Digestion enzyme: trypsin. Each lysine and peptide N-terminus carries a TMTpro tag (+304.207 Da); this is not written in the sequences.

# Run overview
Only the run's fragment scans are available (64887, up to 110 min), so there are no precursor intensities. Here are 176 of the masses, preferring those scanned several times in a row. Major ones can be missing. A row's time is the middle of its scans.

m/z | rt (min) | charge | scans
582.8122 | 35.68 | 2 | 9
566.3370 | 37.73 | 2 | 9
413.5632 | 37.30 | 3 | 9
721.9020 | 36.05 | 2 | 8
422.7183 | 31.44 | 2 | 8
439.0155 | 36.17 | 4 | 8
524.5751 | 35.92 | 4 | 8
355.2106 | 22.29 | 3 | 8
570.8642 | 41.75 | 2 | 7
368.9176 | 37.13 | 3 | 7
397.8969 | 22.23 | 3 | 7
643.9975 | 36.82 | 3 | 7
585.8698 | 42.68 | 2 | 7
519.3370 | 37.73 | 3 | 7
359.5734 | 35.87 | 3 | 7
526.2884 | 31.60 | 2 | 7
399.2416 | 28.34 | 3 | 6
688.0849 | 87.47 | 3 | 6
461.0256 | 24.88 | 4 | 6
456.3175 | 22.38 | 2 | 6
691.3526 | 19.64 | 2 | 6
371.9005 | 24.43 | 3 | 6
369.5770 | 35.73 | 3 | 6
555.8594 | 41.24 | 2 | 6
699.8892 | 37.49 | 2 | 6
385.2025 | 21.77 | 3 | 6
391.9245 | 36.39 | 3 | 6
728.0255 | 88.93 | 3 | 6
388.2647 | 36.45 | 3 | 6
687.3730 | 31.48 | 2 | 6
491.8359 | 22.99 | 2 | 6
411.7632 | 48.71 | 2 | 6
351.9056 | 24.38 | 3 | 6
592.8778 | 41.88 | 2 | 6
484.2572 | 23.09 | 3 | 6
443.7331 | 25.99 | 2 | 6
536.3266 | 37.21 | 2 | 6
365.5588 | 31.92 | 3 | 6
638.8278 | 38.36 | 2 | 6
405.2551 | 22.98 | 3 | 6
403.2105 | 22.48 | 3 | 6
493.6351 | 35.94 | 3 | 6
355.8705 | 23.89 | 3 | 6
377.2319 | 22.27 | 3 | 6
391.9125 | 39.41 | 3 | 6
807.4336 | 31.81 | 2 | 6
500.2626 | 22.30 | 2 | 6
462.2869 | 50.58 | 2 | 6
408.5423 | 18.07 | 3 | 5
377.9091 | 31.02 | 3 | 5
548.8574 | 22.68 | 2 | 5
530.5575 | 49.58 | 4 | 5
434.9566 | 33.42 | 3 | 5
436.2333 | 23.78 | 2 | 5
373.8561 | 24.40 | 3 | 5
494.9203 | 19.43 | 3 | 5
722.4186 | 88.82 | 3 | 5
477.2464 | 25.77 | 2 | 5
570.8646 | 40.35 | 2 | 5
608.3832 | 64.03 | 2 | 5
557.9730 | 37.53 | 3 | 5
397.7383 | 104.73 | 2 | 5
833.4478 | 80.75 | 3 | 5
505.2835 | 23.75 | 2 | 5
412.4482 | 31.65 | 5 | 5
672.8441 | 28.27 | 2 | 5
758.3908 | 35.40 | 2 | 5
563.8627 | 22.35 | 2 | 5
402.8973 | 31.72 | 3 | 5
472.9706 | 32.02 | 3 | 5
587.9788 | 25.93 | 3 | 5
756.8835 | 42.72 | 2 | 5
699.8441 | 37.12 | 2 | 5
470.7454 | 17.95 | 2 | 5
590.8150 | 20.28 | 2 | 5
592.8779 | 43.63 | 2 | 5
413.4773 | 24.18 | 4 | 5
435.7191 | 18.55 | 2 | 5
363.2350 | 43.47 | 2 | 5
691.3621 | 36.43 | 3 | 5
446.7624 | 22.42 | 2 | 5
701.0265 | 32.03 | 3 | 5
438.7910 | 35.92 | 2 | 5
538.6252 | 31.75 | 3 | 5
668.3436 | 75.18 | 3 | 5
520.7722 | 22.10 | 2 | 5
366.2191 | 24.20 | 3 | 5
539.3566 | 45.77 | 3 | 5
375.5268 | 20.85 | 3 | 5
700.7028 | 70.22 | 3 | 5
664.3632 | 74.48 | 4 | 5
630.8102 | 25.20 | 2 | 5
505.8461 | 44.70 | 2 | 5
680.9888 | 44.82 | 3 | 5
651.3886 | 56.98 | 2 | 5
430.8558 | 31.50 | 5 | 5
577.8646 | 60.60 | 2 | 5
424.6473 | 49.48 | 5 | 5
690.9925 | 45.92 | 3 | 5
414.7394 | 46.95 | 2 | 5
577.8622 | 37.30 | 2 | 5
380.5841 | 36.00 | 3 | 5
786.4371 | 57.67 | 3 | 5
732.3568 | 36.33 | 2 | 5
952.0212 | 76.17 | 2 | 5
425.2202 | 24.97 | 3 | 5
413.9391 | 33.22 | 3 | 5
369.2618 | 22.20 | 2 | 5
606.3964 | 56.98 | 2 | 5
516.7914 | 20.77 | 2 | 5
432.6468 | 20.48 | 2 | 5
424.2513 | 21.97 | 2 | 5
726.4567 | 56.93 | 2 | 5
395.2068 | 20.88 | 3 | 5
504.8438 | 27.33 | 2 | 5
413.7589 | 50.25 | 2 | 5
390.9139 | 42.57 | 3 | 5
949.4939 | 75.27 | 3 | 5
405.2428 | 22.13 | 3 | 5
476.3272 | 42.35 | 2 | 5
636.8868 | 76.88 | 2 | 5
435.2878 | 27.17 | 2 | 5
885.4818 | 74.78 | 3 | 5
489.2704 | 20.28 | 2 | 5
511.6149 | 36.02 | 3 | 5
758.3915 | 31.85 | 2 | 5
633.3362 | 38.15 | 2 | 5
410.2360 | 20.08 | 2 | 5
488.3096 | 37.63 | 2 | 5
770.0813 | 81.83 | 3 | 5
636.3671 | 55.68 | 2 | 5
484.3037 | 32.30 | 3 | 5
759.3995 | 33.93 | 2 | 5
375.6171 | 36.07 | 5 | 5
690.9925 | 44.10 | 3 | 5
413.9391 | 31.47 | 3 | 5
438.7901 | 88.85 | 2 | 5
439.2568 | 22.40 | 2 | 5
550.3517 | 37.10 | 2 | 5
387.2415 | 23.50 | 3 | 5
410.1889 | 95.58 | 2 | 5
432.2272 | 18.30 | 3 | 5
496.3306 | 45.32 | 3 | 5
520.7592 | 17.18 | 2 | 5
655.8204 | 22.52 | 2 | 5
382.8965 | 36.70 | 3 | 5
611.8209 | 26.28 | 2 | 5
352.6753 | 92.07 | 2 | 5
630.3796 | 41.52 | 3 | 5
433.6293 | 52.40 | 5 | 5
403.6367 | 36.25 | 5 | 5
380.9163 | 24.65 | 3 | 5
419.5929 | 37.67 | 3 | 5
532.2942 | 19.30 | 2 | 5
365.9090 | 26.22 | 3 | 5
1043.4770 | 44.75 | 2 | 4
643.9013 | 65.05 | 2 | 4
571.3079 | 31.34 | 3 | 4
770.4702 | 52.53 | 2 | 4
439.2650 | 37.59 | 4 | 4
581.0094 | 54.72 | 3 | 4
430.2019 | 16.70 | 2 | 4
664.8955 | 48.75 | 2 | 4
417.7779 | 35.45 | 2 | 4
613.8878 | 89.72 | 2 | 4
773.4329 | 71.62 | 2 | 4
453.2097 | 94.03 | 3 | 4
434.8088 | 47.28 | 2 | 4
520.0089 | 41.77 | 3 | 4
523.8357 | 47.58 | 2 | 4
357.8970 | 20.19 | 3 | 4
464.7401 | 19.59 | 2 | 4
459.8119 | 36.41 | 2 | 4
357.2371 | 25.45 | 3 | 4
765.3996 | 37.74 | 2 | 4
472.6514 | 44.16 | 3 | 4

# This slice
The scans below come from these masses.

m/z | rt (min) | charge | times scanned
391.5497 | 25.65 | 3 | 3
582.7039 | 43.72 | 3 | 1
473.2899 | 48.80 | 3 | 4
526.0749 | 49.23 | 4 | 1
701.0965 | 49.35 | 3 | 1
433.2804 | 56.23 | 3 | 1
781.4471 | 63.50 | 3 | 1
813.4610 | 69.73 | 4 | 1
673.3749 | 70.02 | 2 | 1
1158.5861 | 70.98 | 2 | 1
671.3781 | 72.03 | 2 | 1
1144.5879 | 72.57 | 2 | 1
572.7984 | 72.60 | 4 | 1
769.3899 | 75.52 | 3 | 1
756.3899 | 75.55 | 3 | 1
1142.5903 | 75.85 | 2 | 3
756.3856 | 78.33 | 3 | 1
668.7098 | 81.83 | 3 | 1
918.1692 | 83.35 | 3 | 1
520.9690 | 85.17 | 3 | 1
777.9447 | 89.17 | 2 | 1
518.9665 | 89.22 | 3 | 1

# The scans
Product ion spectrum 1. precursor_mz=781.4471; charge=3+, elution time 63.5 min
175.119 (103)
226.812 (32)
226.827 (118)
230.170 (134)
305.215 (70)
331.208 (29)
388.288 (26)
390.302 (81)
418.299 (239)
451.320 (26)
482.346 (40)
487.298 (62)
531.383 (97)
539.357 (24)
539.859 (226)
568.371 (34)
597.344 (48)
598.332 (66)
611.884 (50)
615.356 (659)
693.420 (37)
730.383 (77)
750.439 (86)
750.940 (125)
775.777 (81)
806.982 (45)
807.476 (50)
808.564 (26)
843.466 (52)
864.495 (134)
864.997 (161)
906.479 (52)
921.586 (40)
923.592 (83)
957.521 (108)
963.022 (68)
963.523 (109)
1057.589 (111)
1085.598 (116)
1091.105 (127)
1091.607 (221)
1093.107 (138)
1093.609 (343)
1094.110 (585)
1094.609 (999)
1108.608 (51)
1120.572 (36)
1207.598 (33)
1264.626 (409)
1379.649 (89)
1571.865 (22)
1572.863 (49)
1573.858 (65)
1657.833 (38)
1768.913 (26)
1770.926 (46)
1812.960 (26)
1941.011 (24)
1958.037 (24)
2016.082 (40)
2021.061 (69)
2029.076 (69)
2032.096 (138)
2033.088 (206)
Top candidate: IIKDGSYNIDQGVGVR
How sure: near certain
Not ruled out: none in contention
Explained peaks:
y6+ 615.356
y12+ 1264.626
b1+ 418.299
b4++ 539.859
b10++ M+1 864.997
b10++ 864.495
b8++ M+1 750.940
y15++ M+1 963.523
y1+ 175.119
b2+ 531.383
y13+ 1379.649
b8++ 750.439
a1+ 390.302
precursor-NH3+++ 775.777
y7+ 730.383
cleaved tag 305.215
y15++ 963.022
y6-NH3+ 598.332
y5+ 487.298
y14++ 906.479
y8+ 843.466
b6++ 611.884
b9++ 806.982
b3++ 482.346
b7++ 693.420
y10+ 1120.572
b5++ 568.371
y11+ 1207.598
y3+ 331.208

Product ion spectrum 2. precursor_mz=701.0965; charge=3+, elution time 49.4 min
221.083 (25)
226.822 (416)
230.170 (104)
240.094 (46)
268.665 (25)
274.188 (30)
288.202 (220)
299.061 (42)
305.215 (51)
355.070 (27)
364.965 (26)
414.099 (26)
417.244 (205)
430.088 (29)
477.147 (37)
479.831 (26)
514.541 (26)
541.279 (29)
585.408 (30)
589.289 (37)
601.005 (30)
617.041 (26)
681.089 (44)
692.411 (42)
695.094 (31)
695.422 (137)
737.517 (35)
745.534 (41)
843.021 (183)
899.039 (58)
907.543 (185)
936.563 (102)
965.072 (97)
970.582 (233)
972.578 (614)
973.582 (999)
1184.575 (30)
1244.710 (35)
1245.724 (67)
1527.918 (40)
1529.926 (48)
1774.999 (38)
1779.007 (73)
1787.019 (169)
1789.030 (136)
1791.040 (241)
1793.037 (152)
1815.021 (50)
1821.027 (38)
Top candidate: KKTELGDELR
How sure: very likely
Not ruled out: none in contention
Explained peaks:
y2+ 288.202
y3+ 417.244
b8++ 907.543
b7++ 843.021
precursor-NH3+++ 695.422
cleaved tag 305.215
y5+ 589.289
b1+ 737.517
precursor-H2O+++ 695.094
b2++ 585.408

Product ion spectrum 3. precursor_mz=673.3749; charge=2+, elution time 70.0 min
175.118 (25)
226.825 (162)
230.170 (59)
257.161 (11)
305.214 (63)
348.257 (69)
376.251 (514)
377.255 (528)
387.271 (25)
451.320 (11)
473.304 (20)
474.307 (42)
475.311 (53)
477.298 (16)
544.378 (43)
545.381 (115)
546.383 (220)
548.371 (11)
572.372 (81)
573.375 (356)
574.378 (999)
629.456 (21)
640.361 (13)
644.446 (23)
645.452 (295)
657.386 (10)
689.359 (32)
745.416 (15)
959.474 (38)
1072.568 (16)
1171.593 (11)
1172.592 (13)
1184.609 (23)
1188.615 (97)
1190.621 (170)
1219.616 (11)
Top candidate: TAYW[Trp->Kynurenin]ELVR
How sure: toss-up
Not ruled out: none in contention
Explained peaks:
cleaved tag 305.214
b5+ 959.474
y5-NH3+ 689.359
y3+ 387.271
y1+ 175.118
b6+ 1072.568
b2+ 477.298
b3+ 640.361
y2-NH3+ 257.161

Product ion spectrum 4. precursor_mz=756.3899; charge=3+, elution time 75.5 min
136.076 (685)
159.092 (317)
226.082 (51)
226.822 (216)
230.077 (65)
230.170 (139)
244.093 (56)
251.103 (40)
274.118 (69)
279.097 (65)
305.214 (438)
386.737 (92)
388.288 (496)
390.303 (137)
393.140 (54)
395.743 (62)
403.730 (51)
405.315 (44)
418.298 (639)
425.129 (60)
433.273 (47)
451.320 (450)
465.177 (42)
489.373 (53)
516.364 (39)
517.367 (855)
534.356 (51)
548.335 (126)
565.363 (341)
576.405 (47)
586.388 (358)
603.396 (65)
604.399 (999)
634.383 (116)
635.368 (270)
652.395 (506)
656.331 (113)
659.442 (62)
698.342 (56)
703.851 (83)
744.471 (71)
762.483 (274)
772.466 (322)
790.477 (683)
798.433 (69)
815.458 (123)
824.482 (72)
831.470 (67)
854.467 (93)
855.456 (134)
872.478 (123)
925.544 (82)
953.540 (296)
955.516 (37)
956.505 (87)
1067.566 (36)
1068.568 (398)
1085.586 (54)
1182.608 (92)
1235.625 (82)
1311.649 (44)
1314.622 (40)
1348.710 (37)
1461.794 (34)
Top candidate: no peptide assigned

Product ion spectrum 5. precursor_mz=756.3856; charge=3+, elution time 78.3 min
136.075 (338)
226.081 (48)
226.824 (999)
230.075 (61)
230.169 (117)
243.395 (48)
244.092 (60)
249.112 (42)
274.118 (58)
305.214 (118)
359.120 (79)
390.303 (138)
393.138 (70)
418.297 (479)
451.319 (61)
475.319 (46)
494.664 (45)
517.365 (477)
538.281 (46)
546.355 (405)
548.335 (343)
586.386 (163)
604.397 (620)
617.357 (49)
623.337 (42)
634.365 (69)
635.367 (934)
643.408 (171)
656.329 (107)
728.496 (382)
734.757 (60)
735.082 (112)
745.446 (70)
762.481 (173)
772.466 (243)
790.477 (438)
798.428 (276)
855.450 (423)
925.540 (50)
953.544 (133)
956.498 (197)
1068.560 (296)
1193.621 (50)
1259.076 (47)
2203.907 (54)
Top candidate: LVSWYDNETGYSN[Ammonia-loss]K
How sure: likely
Not ruled out: none in contention
Explained peaks:
y3+ 635.367
b3+ 604.397
b1+ 418.297
b2+ 517.365
b4+ 790.477
y5+ 855.450
y2+ 548.335
immonium Y 136.075
b6+ 1068.560
y4+ 798.428
b4-H2O+ 772.466
y6+ 956.498
a4+ 762.481
b3-H2O+ 586.386
a1+ 390.303
b5+ 953.544
cleaved tag 305.214
internal DNE 359.120
internal YDN 393.138
internal DN 230.075
y1+ 451.319
internal NE 244.092
internal SW 274.118
a5+ 925.540
y3-H2O+ 617.357
internal NE-H2O 226.081

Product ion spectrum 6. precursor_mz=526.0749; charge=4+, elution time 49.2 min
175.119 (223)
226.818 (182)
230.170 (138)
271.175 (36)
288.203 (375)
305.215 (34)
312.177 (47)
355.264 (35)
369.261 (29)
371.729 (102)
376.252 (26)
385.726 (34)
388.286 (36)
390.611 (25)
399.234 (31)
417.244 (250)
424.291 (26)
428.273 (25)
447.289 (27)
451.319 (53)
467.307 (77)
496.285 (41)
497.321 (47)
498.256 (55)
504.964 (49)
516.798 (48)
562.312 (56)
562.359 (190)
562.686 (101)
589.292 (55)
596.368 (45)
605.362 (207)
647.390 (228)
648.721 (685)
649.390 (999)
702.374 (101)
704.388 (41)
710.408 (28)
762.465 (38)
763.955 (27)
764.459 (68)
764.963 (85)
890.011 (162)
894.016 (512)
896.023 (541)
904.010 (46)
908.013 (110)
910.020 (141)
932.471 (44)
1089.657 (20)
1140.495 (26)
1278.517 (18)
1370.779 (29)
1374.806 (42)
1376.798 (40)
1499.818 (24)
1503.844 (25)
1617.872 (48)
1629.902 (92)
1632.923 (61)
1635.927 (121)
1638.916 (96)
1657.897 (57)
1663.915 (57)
The same neutral mass as scan 2, in a different charge state and at about the same time. The peaks in common include scan 2's y2+, y3+ and y5+.
Top candidate: KKTELGDELR
How sure: near certain
Not ruled out: none in contention
Explained peaks:
y2+ 288.203
y3+ 417.244
y1+ 175.119
b8+++ 605.362
y6+ 702.374
b4+++ 467.307
y5+ 589.292
y8+ 932.471
y2-NH3+ 271.175
cleaved tag 305.215
y3-H2O+ 399.234
b1++ 369.261
b3+++ 424.291
b2+++ 390.611

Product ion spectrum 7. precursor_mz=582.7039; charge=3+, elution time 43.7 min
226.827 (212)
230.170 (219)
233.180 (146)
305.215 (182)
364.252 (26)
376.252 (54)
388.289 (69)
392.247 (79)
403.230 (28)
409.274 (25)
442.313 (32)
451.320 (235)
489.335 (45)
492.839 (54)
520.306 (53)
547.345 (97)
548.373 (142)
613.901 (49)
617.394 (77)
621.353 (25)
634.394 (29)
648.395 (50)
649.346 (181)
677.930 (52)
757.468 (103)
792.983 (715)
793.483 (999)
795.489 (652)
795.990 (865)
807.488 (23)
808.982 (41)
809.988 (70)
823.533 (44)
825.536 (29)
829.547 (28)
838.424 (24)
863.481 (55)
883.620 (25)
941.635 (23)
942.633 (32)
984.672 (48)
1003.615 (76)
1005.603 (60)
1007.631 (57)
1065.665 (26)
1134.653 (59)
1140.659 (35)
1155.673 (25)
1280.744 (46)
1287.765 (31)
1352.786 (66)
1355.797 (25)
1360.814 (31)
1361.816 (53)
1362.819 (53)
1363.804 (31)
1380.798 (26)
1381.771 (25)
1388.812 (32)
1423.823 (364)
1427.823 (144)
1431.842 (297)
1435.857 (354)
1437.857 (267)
Top candidate: SQELTKK
How sure: very likely
Not ruled out: none in contention
Explained peaks:
y1+ 451.320
cleaved tag 305.215
b3+ 649.346
b1+ 392.247
b5+ 863.481
y3++ 492.839
b2+ 520.306
y6++ 677.930
b6++ 648.395
y5++ 613.901
y3+ 984.672
y2++ 442.313
a1+ 364.252
a3+ 621.353
y2+ 883.620

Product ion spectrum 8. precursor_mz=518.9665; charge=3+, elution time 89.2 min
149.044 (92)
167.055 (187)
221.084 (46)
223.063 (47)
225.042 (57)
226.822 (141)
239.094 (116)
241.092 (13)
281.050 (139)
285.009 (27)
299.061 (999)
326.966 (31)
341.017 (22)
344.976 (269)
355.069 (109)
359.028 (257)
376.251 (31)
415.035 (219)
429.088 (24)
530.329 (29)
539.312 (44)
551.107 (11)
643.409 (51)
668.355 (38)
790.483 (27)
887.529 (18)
Top candidate: AYEPFIELLR
How sure: very likely
Not ruled out: none in contention
Explained peaks:
y5+ 643.409
b2+ 539.312
b3+ 668.355
b1+ 376.251
y4+ 530.329
y6+ 790.483
y7+ 887.529

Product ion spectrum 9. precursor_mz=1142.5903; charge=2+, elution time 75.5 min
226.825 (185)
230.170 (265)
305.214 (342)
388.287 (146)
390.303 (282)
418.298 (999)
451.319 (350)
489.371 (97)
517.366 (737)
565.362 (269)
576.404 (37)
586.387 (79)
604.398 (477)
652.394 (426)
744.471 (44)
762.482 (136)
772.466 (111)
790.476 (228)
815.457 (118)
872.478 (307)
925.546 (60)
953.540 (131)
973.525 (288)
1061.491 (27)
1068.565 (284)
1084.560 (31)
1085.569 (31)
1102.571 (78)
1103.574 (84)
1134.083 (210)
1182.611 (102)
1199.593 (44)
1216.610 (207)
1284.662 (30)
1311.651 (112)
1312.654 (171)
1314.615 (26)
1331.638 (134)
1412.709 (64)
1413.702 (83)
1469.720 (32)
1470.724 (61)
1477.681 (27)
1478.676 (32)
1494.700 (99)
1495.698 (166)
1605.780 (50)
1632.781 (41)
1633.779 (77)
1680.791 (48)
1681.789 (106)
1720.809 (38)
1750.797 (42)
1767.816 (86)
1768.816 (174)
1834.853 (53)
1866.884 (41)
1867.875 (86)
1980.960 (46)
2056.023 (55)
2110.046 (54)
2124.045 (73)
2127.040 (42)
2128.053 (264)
Top candidate: LVSWYDNETGYSNK
How sure: near certain
Not ruled out: none in contention
Explained peaks:
b1+ 418.298
b2+ 517.366
b3+ 604.398
y3+ 652.394
y1+ 451.319
cleaved tag 305.214
y5+ 872.478
y6+ 973.525
b6+ 1068.565
a1+ 390.303
y2+ 565.362
b4+ 790.476
precursor-NH3++ 1134.083
y8+ 1216.610
y12+ M+1 1768.816
b8+ M+1 1312.654
y10+ M+1 1495.698
a4+ 762.482
y9+ 1331.638
b5+ 953.540
y4+ 815.457
b8+ 1311.651
b4-H2O+ 772.466
b7+ 1182.611
y10+ 1494.700
a2+ 489.371
y12+ 1767.816
y13+ M+1 1867.875
y7+ M+1 1103.574
b9+ M+1 1413.702
b3-H2O+ 586.387
y7+ 1102.571
b11+ M+1 1633.779
b9+ 1412.709
a5+ 925.546
y11+ 1680.791
y8-NH3+ 1199.593
y12-NH3+ 1750.797
b11+ 1632.781
y13+ 1866.884
a3+ 576.404
b10+ 1469.720
y10-NH3+ M+1 1478.676
y7-H2O+ M+1 1085.569
y7-H2O+ 1084.560
y10-NH3+ 1477.681
y9-NH3+ 1314.615

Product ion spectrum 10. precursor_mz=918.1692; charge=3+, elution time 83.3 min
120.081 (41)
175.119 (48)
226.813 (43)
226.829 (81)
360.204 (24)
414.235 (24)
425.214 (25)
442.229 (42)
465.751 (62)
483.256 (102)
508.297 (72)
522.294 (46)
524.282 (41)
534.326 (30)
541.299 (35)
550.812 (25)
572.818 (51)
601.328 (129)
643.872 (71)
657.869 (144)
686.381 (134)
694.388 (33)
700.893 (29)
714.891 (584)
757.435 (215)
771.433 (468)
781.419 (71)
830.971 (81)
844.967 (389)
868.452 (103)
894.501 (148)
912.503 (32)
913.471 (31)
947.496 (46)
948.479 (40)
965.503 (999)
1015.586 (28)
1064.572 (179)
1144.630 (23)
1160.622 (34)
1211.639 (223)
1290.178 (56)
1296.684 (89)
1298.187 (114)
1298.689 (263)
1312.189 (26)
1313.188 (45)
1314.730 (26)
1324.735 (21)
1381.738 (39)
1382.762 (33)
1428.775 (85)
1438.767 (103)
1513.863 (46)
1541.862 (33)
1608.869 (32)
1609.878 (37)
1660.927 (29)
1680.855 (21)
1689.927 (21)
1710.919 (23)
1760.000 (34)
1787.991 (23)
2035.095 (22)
Top candidate: EREPNITGLGGIFVPSSGIVSYR
How sure: near certain
Not ruled out: none in contention
Explained peaks:
y9+ 965.503
b11++ 714.891
b12++ 771.433
b13++ 844.967
y11+ 1211.639
y10+ 1064.572
b14++ 894.501
b9++ 657.869
b10++ 686.381
b8++ 601.328
y14+ 1438.767
y8+ 868.452
y9++ 483.256
b11+ 1428.775
y7+ 781.419
b5++ 465.751
b7++ 572.818
y1+ 175.119
a12+ 1513.863
y9-H2O+ 947.496
b6++ 522.294
internal PSSGI 442.229
immonium F 120.081
y4+ 524.282
y9-NH3+ 948.479
y13+ 1381.738
y16+ M+1 1609.878
internal PSSGIV 541.299
a14+ 1760.000
y6+ 694.388
b12+ 1541.862
y16+ 1608.869
b5-NH3+ 913.471
b9+ 1314.730
y3+ 425.214
b3++ 360.204
b7+ 1144.630
b14+ 1787.991
y12+ 1324.735

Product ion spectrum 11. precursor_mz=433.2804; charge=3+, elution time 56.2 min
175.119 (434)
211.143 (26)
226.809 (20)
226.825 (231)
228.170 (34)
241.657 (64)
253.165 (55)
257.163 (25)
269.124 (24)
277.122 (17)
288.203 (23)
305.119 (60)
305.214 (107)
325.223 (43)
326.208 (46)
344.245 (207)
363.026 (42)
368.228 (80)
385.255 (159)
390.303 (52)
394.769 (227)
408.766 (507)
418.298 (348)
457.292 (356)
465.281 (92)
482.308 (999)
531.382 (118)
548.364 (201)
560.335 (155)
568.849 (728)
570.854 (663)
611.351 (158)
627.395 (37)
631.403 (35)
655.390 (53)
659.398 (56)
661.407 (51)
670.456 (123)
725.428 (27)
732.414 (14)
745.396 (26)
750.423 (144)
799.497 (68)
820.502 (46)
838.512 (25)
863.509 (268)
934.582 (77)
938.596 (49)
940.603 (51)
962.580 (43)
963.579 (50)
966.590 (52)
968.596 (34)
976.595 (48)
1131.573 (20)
Top candidate: LLREPPLR
How sure: near certain
Not ruled out: none in contention
Explained peaks:
y4+ 482.308
b4++ 408.766
y1+ 175.119
b5++ 457.292
b1+ 418.298
y7-NH3+ 863.509
b3++ 344.245
y3+ 385.255
y5+ 611.351
y6-NH3+ 750.423
b3-NH3+ 670.456
b2+ 531.382
cleaved tag 305.214
y4-NH3+ 465.281
y3-NH3+ 368.228
b4-NH3+ 799.497
y4++ 241.657
a1+ 390.303
internal PL 211.143
y2+ 288.203

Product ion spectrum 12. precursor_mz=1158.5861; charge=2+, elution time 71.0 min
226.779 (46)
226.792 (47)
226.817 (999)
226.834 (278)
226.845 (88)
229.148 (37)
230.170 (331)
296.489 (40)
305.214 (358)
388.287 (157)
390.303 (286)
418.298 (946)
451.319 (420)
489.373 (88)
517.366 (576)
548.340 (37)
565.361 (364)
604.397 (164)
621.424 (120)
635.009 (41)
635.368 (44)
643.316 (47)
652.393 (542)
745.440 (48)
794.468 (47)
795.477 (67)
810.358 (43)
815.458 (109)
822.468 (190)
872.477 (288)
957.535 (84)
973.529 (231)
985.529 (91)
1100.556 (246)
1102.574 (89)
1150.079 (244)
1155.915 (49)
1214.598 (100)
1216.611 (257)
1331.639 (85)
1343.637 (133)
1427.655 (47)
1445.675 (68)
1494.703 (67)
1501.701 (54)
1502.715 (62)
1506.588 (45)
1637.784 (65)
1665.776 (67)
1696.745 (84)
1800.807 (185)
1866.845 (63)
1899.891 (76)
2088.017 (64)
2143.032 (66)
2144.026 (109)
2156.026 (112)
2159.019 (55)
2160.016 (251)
Relative to scan 9, the neutral mass is about 31.99 Da heavier. The peaks in common include that scan's y3+, y4+, y5+, y6+, y7+, y8+, y9+ and y10+. Moved by the same mass: scan 9's b4+ to 822.468, b5+ to 985.529, b6+ to 1100.556, b7+ to 1214.598, b8+ to 1343.637.
Top candidate: LVSW[Dioxidation]YDNETGYSNK
How sure: very likely
Not ruled out: none in contention
Explained peaks:
b1+ 418.298
b2+ 517.366
y3+ 652.393
y1+ 451.319
y2+ 565.361
cleaved tag 305.214
y5+ 872.477
a1+ 390.303
y8+ 1216.611
b6+ 1100.556
precursor-NH3++ 1150.079
y6+ 973.529
b4+ 822.468
b3+ 604.397
b8+ 1343.637
y4+ 815.458
b7+ 1214.598
b5+ 985.529
y7+ 1102.574
a2+ 489.373
y9+ 1331.639
a5+ 957.535
y10+ 1494.703
b10+ M+1 1502.715
b10+ 1501.701
b9-NH3+ 1427.655
a4+ 794.468
y3-NH3+ 635.368
y2-NH3+ 548.340

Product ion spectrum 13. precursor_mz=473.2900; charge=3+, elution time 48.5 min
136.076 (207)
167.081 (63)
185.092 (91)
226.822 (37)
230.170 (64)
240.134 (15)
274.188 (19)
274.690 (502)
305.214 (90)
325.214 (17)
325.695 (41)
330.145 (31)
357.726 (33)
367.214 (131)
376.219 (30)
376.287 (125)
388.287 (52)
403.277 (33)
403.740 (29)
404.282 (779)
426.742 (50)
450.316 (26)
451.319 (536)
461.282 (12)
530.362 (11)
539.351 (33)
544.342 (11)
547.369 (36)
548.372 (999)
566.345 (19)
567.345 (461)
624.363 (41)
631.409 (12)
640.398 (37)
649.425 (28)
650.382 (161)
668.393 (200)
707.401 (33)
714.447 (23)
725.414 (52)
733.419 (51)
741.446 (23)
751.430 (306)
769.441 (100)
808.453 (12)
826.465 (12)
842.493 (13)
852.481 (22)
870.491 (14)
Top candidate: VYTTTPK
How sure: near certain
Not ruled out: none in contention
Explained peaks:
y2+ 548.372
b1+ 404.282
y1+ 451.319
y2++ 274.690
b2+ 567.345
b4-H2O+ 751.430
immonium Y 136.076
b3+ 668.393
b3-H2O+ 650.382
a1+ 376.287
b4+ 769.441
cleaved tag 305.214
a3+ 640.398
a2+ 539.351
y3+ 649.425
a4+ 741.446
b5-H2O+ 852.481
y3++ 325.214
b5+ 870.491
a5+ 842.493
y3-H2O+ 631.409
y2-H2O+ 530.362

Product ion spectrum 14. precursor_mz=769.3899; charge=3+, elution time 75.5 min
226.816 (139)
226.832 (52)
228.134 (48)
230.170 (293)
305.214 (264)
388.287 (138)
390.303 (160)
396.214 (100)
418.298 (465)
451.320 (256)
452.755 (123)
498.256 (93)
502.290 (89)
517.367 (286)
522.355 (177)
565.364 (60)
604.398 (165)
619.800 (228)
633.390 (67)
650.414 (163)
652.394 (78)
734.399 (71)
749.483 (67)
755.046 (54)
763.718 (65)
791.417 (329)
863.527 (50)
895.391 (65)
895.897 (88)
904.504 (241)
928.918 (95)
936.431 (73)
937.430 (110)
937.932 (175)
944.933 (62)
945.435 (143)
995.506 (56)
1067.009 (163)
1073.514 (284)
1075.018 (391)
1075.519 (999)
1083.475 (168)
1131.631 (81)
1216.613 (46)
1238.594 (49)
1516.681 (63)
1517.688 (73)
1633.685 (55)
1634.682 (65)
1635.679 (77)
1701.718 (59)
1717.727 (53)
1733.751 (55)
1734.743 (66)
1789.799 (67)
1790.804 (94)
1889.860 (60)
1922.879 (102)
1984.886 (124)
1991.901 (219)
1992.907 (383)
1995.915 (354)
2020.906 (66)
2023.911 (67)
Top candidate: not identified

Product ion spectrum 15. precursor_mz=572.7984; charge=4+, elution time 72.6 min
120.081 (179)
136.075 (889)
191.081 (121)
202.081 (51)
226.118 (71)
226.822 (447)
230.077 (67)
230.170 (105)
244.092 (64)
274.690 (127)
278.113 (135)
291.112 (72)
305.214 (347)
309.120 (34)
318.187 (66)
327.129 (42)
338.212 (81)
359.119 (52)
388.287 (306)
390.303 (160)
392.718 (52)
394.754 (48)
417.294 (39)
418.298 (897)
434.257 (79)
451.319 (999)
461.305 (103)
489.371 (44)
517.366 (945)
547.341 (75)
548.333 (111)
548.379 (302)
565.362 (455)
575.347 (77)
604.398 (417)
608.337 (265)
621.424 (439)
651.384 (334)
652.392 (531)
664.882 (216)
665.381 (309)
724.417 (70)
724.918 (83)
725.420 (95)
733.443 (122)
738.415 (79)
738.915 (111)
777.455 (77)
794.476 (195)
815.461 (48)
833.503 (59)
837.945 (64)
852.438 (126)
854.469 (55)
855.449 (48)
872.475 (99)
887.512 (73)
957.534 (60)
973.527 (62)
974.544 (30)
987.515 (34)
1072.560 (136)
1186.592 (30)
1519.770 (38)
Compared with scan 9, this peptide measures about 4.00 Da heavier. Recurring here: scan 9's b2+, b3+, y1+, y2+, y3+, y4+, y5+ and y6+. Moved by the same mass: that scan's b4+ to 794.476, b5+ to 957.534, b6+ to 1072.560.
Top candidate: LVSW[Trp->Kynurenin]YDNETGYSNK
How sure: very likely
Not ruled out: none in contention
Explained peaks:
y1+ 451.319
b2+ 517.366
b1+ 418.298
immonium Y 136.075
y3+ 652.392
y2+ 565.362
b3+ 604.398
cleaved tag 305.214
b4+ 794.476
a1+ 390.303
b6+ 1072.560
internal SW[Trp->Kynurenin] 278.113
y2-NH3+ 548.333
y5+ 872.475
internal DN 230.077
y3-NH3++ 318.187
internal NE 244.092
y6+ 973.527
b5+ 957.534
y5-H2O+ 854.469
internal DNE 359.119
internal SN 202.081
y4+ 815.461
y5-NH3+ 855.449
a2+ 489.371

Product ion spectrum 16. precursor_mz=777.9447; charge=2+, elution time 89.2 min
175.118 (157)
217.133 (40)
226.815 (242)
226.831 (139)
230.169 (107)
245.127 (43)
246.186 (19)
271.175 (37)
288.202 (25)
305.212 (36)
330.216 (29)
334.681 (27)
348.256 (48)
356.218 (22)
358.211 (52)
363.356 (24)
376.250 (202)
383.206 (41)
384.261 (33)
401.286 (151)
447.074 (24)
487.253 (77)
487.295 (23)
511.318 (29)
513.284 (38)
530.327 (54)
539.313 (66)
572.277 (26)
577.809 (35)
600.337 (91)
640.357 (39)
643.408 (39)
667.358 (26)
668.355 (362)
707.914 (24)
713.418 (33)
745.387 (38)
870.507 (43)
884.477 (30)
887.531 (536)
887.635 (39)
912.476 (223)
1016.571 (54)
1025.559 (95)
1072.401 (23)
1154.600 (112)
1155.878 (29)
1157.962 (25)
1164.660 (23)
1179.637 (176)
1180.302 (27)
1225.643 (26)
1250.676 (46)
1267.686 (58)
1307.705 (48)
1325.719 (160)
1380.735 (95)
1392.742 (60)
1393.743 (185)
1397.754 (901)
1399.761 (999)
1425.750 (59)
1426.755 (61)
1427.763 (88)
The same neutral mass as scan 8, in a different charge state and at about the same time. Shared peaks include that scan's b1+, b2+, b3+, y4+, y5+ and y7+.
Top candidate: AYEPFIELLR
How sure: near certain
Not ruled out: none in contention
Explained peaks:
y7+ 887.531
b3+ 668.355
b5+ 912.476
b1+ 376.250
y9+ 1179.637
y1+ 175.118
y3+ 401.286
b7+ 1154.600
b6+ 1025.559
internal PFIEL 600.337
internal EPFI 487.253
b2+ 539.313
b8+ 1267.686
y4+ 530.327
y8+ 1016.571
internal PFI 358.211
a1+ 348.256
y7-NH3+ 870.507
y5+ 643.408
a3+ 640.357
y2-NH3+ 271.175
cleaved tag 305.212
y3-NH3+ 384.261
internal PFIELL 713.418
a5+ 884.477
a2+ 511.318
y2+ 288.202
internal IEL 356.218

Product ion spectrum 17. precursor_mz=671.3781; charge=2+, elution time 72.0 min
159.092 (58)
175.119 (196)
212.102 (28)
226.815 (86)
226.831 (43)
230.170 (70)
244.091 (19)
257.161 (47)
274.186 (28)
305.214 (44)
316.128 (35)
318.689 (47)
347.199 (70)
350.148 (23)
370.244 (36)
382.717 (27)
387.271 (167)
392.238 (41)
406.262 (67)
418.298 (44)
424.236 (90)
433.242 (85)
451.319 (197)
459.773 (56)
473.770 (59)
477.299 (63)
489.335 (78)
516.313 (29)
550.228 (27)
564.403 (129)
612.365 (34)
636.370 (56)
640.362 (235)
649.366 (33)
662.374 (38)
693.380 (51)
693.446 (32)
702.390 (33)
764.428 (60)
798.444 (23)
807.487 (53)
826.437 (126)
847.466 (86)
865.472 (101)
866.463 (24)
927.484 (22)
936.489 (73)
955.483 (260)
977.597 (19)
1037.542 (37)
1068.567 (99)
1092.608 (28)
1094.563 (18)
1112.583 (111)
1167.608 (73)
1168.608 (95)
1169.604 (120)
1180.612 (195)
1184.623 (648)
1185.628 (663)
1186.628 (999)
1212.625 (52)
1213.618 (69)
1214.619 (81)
Top candidate: TAYWELVR
How sure: near certain
Not ruled out: none in contention
Explained peaks:
b5+ 955.483
b3+ 640.362
y1+ 175.119
y3+ 387.271
b4+ 826.437
b6+ 1068.567
y7+ 936.489
b1+ 406.262
b2+ 477.299
immonium W 159.092
y2-NH3+ 257.161
cleaved tag 305.214
precursor-H2O++ 662.374
y3-NH3+ 370.244
a3+ 612.365
y5+ 702.390
y4+ 516.313
y2+ 274.186
internal AYWE 550.228
a4+ 798.444
a5+ 927.484
Probably mixed in: LAM[Oxidation]GATVAGLNEIK/3 at m/z 671.40, with y1+ 451.319, b2+ 489.335, y2+ 564.403, b3+ 636.370, y3+ 693.446, b5+ 764.428, y4+ 807.487, b6+ 865.472, y6+ 977.597, b9+ 1092.608

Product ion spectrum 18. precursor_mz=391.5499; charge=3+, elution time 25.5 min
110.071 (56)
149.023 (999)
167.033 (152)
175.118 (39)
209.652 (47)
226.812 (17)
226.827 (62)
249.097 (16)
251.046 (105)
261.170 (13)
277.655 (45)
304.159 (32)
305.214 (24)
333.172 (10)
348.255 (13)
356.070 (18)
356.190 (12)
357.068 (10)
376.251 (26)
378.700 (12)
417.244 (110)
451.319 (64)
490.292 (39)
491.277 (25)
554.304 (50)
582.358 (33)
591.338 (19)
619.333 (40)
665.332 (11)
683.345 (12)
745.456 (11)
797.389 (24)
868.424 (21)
Top candidate: ANQ[Deamidated]HLER
How sure: likely
Not ruled out: AN[Deamidated]QHLER (long shot)
Explained peaks for the leading candidate:
y3+ 417.244
immonium H 110.071
y4+ 554.304
y4++ 277.655
b3+ 619.333
b2+ 490.292
y1+ 175.118
y2+ 304.159
b1+ 376.251
y6+ 797.389
cleaved tag 305.214
a3+ 591.338
a1+ 348.255
b4++ 378.700
y5+ 683.345
y5-H2O+ 665.332
y5-H2O++ 333.172

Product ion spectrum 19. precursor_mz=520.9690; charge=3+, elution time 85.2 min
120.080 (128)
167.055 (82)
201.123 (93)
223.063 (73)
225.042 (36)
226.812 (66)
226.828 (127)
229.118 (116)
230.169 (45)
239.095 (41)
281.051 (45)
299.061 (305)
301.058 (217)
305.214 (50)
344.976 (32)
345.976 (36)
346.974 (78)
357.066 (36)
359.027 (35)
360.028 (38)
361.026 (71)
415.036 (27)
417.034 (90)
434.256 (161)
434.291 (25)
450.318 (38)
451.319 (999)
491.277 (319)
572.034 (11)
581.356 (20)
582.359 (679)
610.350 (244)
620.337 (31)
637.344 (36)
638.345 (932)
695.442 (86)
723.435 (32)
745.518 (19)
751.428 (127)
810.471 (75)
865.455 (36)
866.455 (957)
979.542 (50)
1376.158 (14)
Top candidate: EGFLDLMK
How sure: near certain
Not ruled out: none in contention
Explained peaks:
y1+ 451.319
b5+ 866.455
b3+ 638.345
y2+ 582.359
b2+ 491.277
a3+ 610.350
b1+ 434.256
immonium F 120.080
b4+ 751.428
internal LD 229.118
internal LD-CO 201.123
y3+ 695.442
y4+ 810.471
cleaved tag 305.214
b6+ 979.542
a4+ 723.435
b3-H2O+ 620.337
y1-NH3+ 434.291

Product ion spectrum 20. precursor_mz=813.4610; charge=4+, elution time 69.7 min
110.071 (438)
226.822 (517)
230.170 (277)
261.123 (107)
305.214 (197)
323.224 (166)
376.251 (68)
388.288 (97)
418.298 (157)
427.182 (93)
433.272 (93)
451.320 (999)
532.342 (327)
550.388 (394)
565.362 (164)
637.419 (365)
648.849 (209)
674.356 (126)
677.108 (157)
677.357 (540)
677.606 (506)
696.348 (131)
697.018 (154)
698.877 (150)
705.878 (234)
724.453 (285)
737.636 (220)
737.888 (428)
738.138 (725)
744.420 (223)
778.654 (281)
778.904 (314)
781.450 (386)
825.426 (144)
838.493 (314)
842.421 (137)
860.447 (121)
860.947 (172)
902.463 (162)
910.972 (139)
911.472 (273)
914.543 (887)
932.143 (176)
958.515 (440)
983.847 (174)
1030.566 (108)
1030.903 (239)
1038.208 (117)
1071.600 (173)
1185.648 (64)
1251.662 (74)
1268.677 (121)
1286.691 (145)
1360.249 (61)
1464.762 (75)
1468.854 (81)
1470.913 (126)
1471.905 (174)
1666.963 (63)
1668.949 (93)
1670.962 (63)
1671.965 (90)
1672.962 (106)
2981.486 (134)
Top candidate: LNPDVDINTHPYIATGLKDNK
How sure: near certain
Not ruled out: none in contention
Explained peaks:
y1+ 451.320
y11++ 914.543
b6+ 958.515
immonium H 110.071
b2+ 532.342
b4+ 744.420
cleaved tag 305.214
b7+ 1071.600
y2+ 565.362
b1+ 418.298
b9+ 1286.691
b9-H2O+ 1268.677
internal PDVD 427.182
b8+ 1185.648
y19++ 1360.249

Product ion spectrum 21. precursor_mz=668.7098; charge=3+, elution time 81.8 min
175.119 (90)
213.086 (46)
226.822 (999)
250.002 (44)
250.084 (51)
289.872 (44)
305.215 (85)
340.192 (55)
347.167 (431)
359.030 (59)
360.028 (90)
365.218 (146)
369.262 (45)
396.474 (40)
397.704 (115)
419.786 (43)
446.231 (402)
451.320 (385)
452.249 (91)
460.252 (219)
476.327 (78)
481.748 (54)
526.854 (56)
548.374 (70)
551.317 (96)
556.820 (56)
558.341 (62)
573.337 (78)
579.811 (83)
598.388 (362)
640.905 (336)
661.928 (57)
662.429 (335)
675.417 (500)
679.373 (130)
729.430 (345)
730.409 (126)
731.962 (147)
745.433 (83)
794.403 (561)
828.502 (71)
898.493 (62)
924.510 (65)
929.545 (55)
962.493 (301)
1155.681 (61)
Top candidate: M[Oxidation]VQDPAITVMFK
How sure: near certain
Not ruled out: none in contention
Explained peaks:
b4+ 794.403
y1+ 451.320
y2+ 598.388
y3+ 729.430
b6+ 962.493
y3++ 365.218
b3+ 679.373
b4-CH4SO+ 730.409
b2+ 551.317
b1+ 452.249
cleaved tag 305.215
y4+ 828.502
b6-CH4SO+ 898.493
y5+ 929.545

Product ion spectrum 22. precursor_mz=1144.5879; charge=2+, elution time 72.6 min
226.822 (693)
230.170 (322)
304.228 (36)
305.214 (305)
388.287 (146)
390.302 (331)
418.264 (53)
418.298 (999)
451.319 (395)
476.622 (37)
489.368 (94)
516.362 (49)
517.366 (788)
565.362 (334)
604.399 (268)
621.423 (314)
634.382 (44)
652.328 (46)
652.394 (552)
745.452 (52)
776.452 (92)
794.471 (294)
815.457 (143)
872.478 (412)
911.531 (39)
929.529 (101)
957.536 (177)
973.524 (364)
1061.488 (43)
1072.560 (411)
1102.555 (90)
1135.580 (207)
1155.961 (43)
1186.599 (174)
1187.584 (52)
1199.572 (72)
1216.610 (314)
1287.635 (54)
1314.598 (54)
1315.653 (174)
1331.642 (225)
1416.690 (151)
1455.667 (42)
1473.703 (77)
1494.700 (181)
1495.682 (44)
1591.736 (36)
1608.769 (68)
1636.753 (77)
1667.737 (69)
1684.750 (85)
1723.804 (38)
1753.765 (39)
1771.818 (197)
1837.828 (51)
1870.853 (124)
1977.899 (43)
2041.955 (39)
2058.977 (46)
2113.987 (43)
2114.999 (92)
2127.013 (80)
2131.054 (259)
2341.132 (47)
Same neutral mass as scan 15, at another charge and at about the same time. Recurring here: scan 15's b5+, b6+, y1+, y2+, y3+, y4+, y5+ and y6+.
Top candidate: LVSW[Trp->Kynurenin]YDNETGYSNK
How sure: very likely
Not ruled out: none in contention
Explained peaks:
b1+ 418.298
b2+ 517.366
y3+ 652.394
y5+ 872.478
b6+ 1072.560
y1+ 451.319
y6+ 973.524
y2+ 565.362
a1+ 390.302
y8+ 1216.610
cleaved tag 305.214
b4+ 794.471
b3+ 604.399
y9+ 1331.642
precursor-H2O++ 1135.580
y12+ 1771.818
y10+ 1494.700
b5+ 957.536
b8+ 1315.653
b7+ 1186.599
b9+ 1416.690
y4+ 815.457
y13+ 1870.853
a2+ 489.368
b4-H2O+ 776.452
y7+ 1102.555
y11+ 1684.750
b10+ 1473.703
y8-NH3+ 1199.572
y11-NH3+ 1667.737
y9-NH3+ 1314.598
b13+ 1837.828
y3-H2O+ 634.382
b12+ 1723.804

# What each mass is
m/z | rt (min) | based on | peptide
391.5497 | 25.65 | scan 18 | ANQ[Deamidated]HLER (site uncertain)
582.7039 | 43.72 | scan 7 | SQELTKK
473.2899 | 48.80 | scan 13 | VYTTTPK
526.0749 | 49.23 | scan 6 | KKTELGDELR
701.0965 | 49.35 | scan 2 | KKTELGDELR
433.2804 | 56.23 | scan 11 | LLREPPLR
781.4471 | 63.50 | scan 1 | IIKDGSYNIDQGVGVR
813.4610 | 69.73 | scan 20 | LNPDVDINTHPYIATGLKDNK
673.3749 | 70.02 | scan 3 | TAYW[Trp->Kynurenin]ELVR (only a guess)
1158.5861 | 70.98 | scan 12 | LVSW[Dioxidation]YDNETGYSNK
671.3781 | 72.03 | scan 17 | TAYWELVR
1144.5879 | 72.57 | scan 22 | LVSW[Trp->Kynurenin]YDNETGYSNK
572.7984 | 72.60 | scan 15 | LVSW[Trp->Kynurenin]YDNETGYSNK
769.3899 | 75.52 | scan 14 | unassigned
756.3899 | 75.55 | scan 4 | unassigned
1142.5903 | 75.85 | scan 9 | LVSWYDNETGYSNK
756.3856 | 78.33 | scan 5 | LVSWYDNETGYSN[Ammonia-loss]K (uncertain)
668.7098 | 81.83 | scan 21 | M[Oxidation]VQDPAITVMFK
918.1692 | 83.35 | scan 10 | EREPNITGLGGIFVPSSGIVSYR
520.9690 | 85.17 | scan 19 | EGFLDLMK
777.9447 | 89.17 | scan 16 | AYEPFIELLR
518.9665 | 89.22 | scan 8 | AYEPFIELLR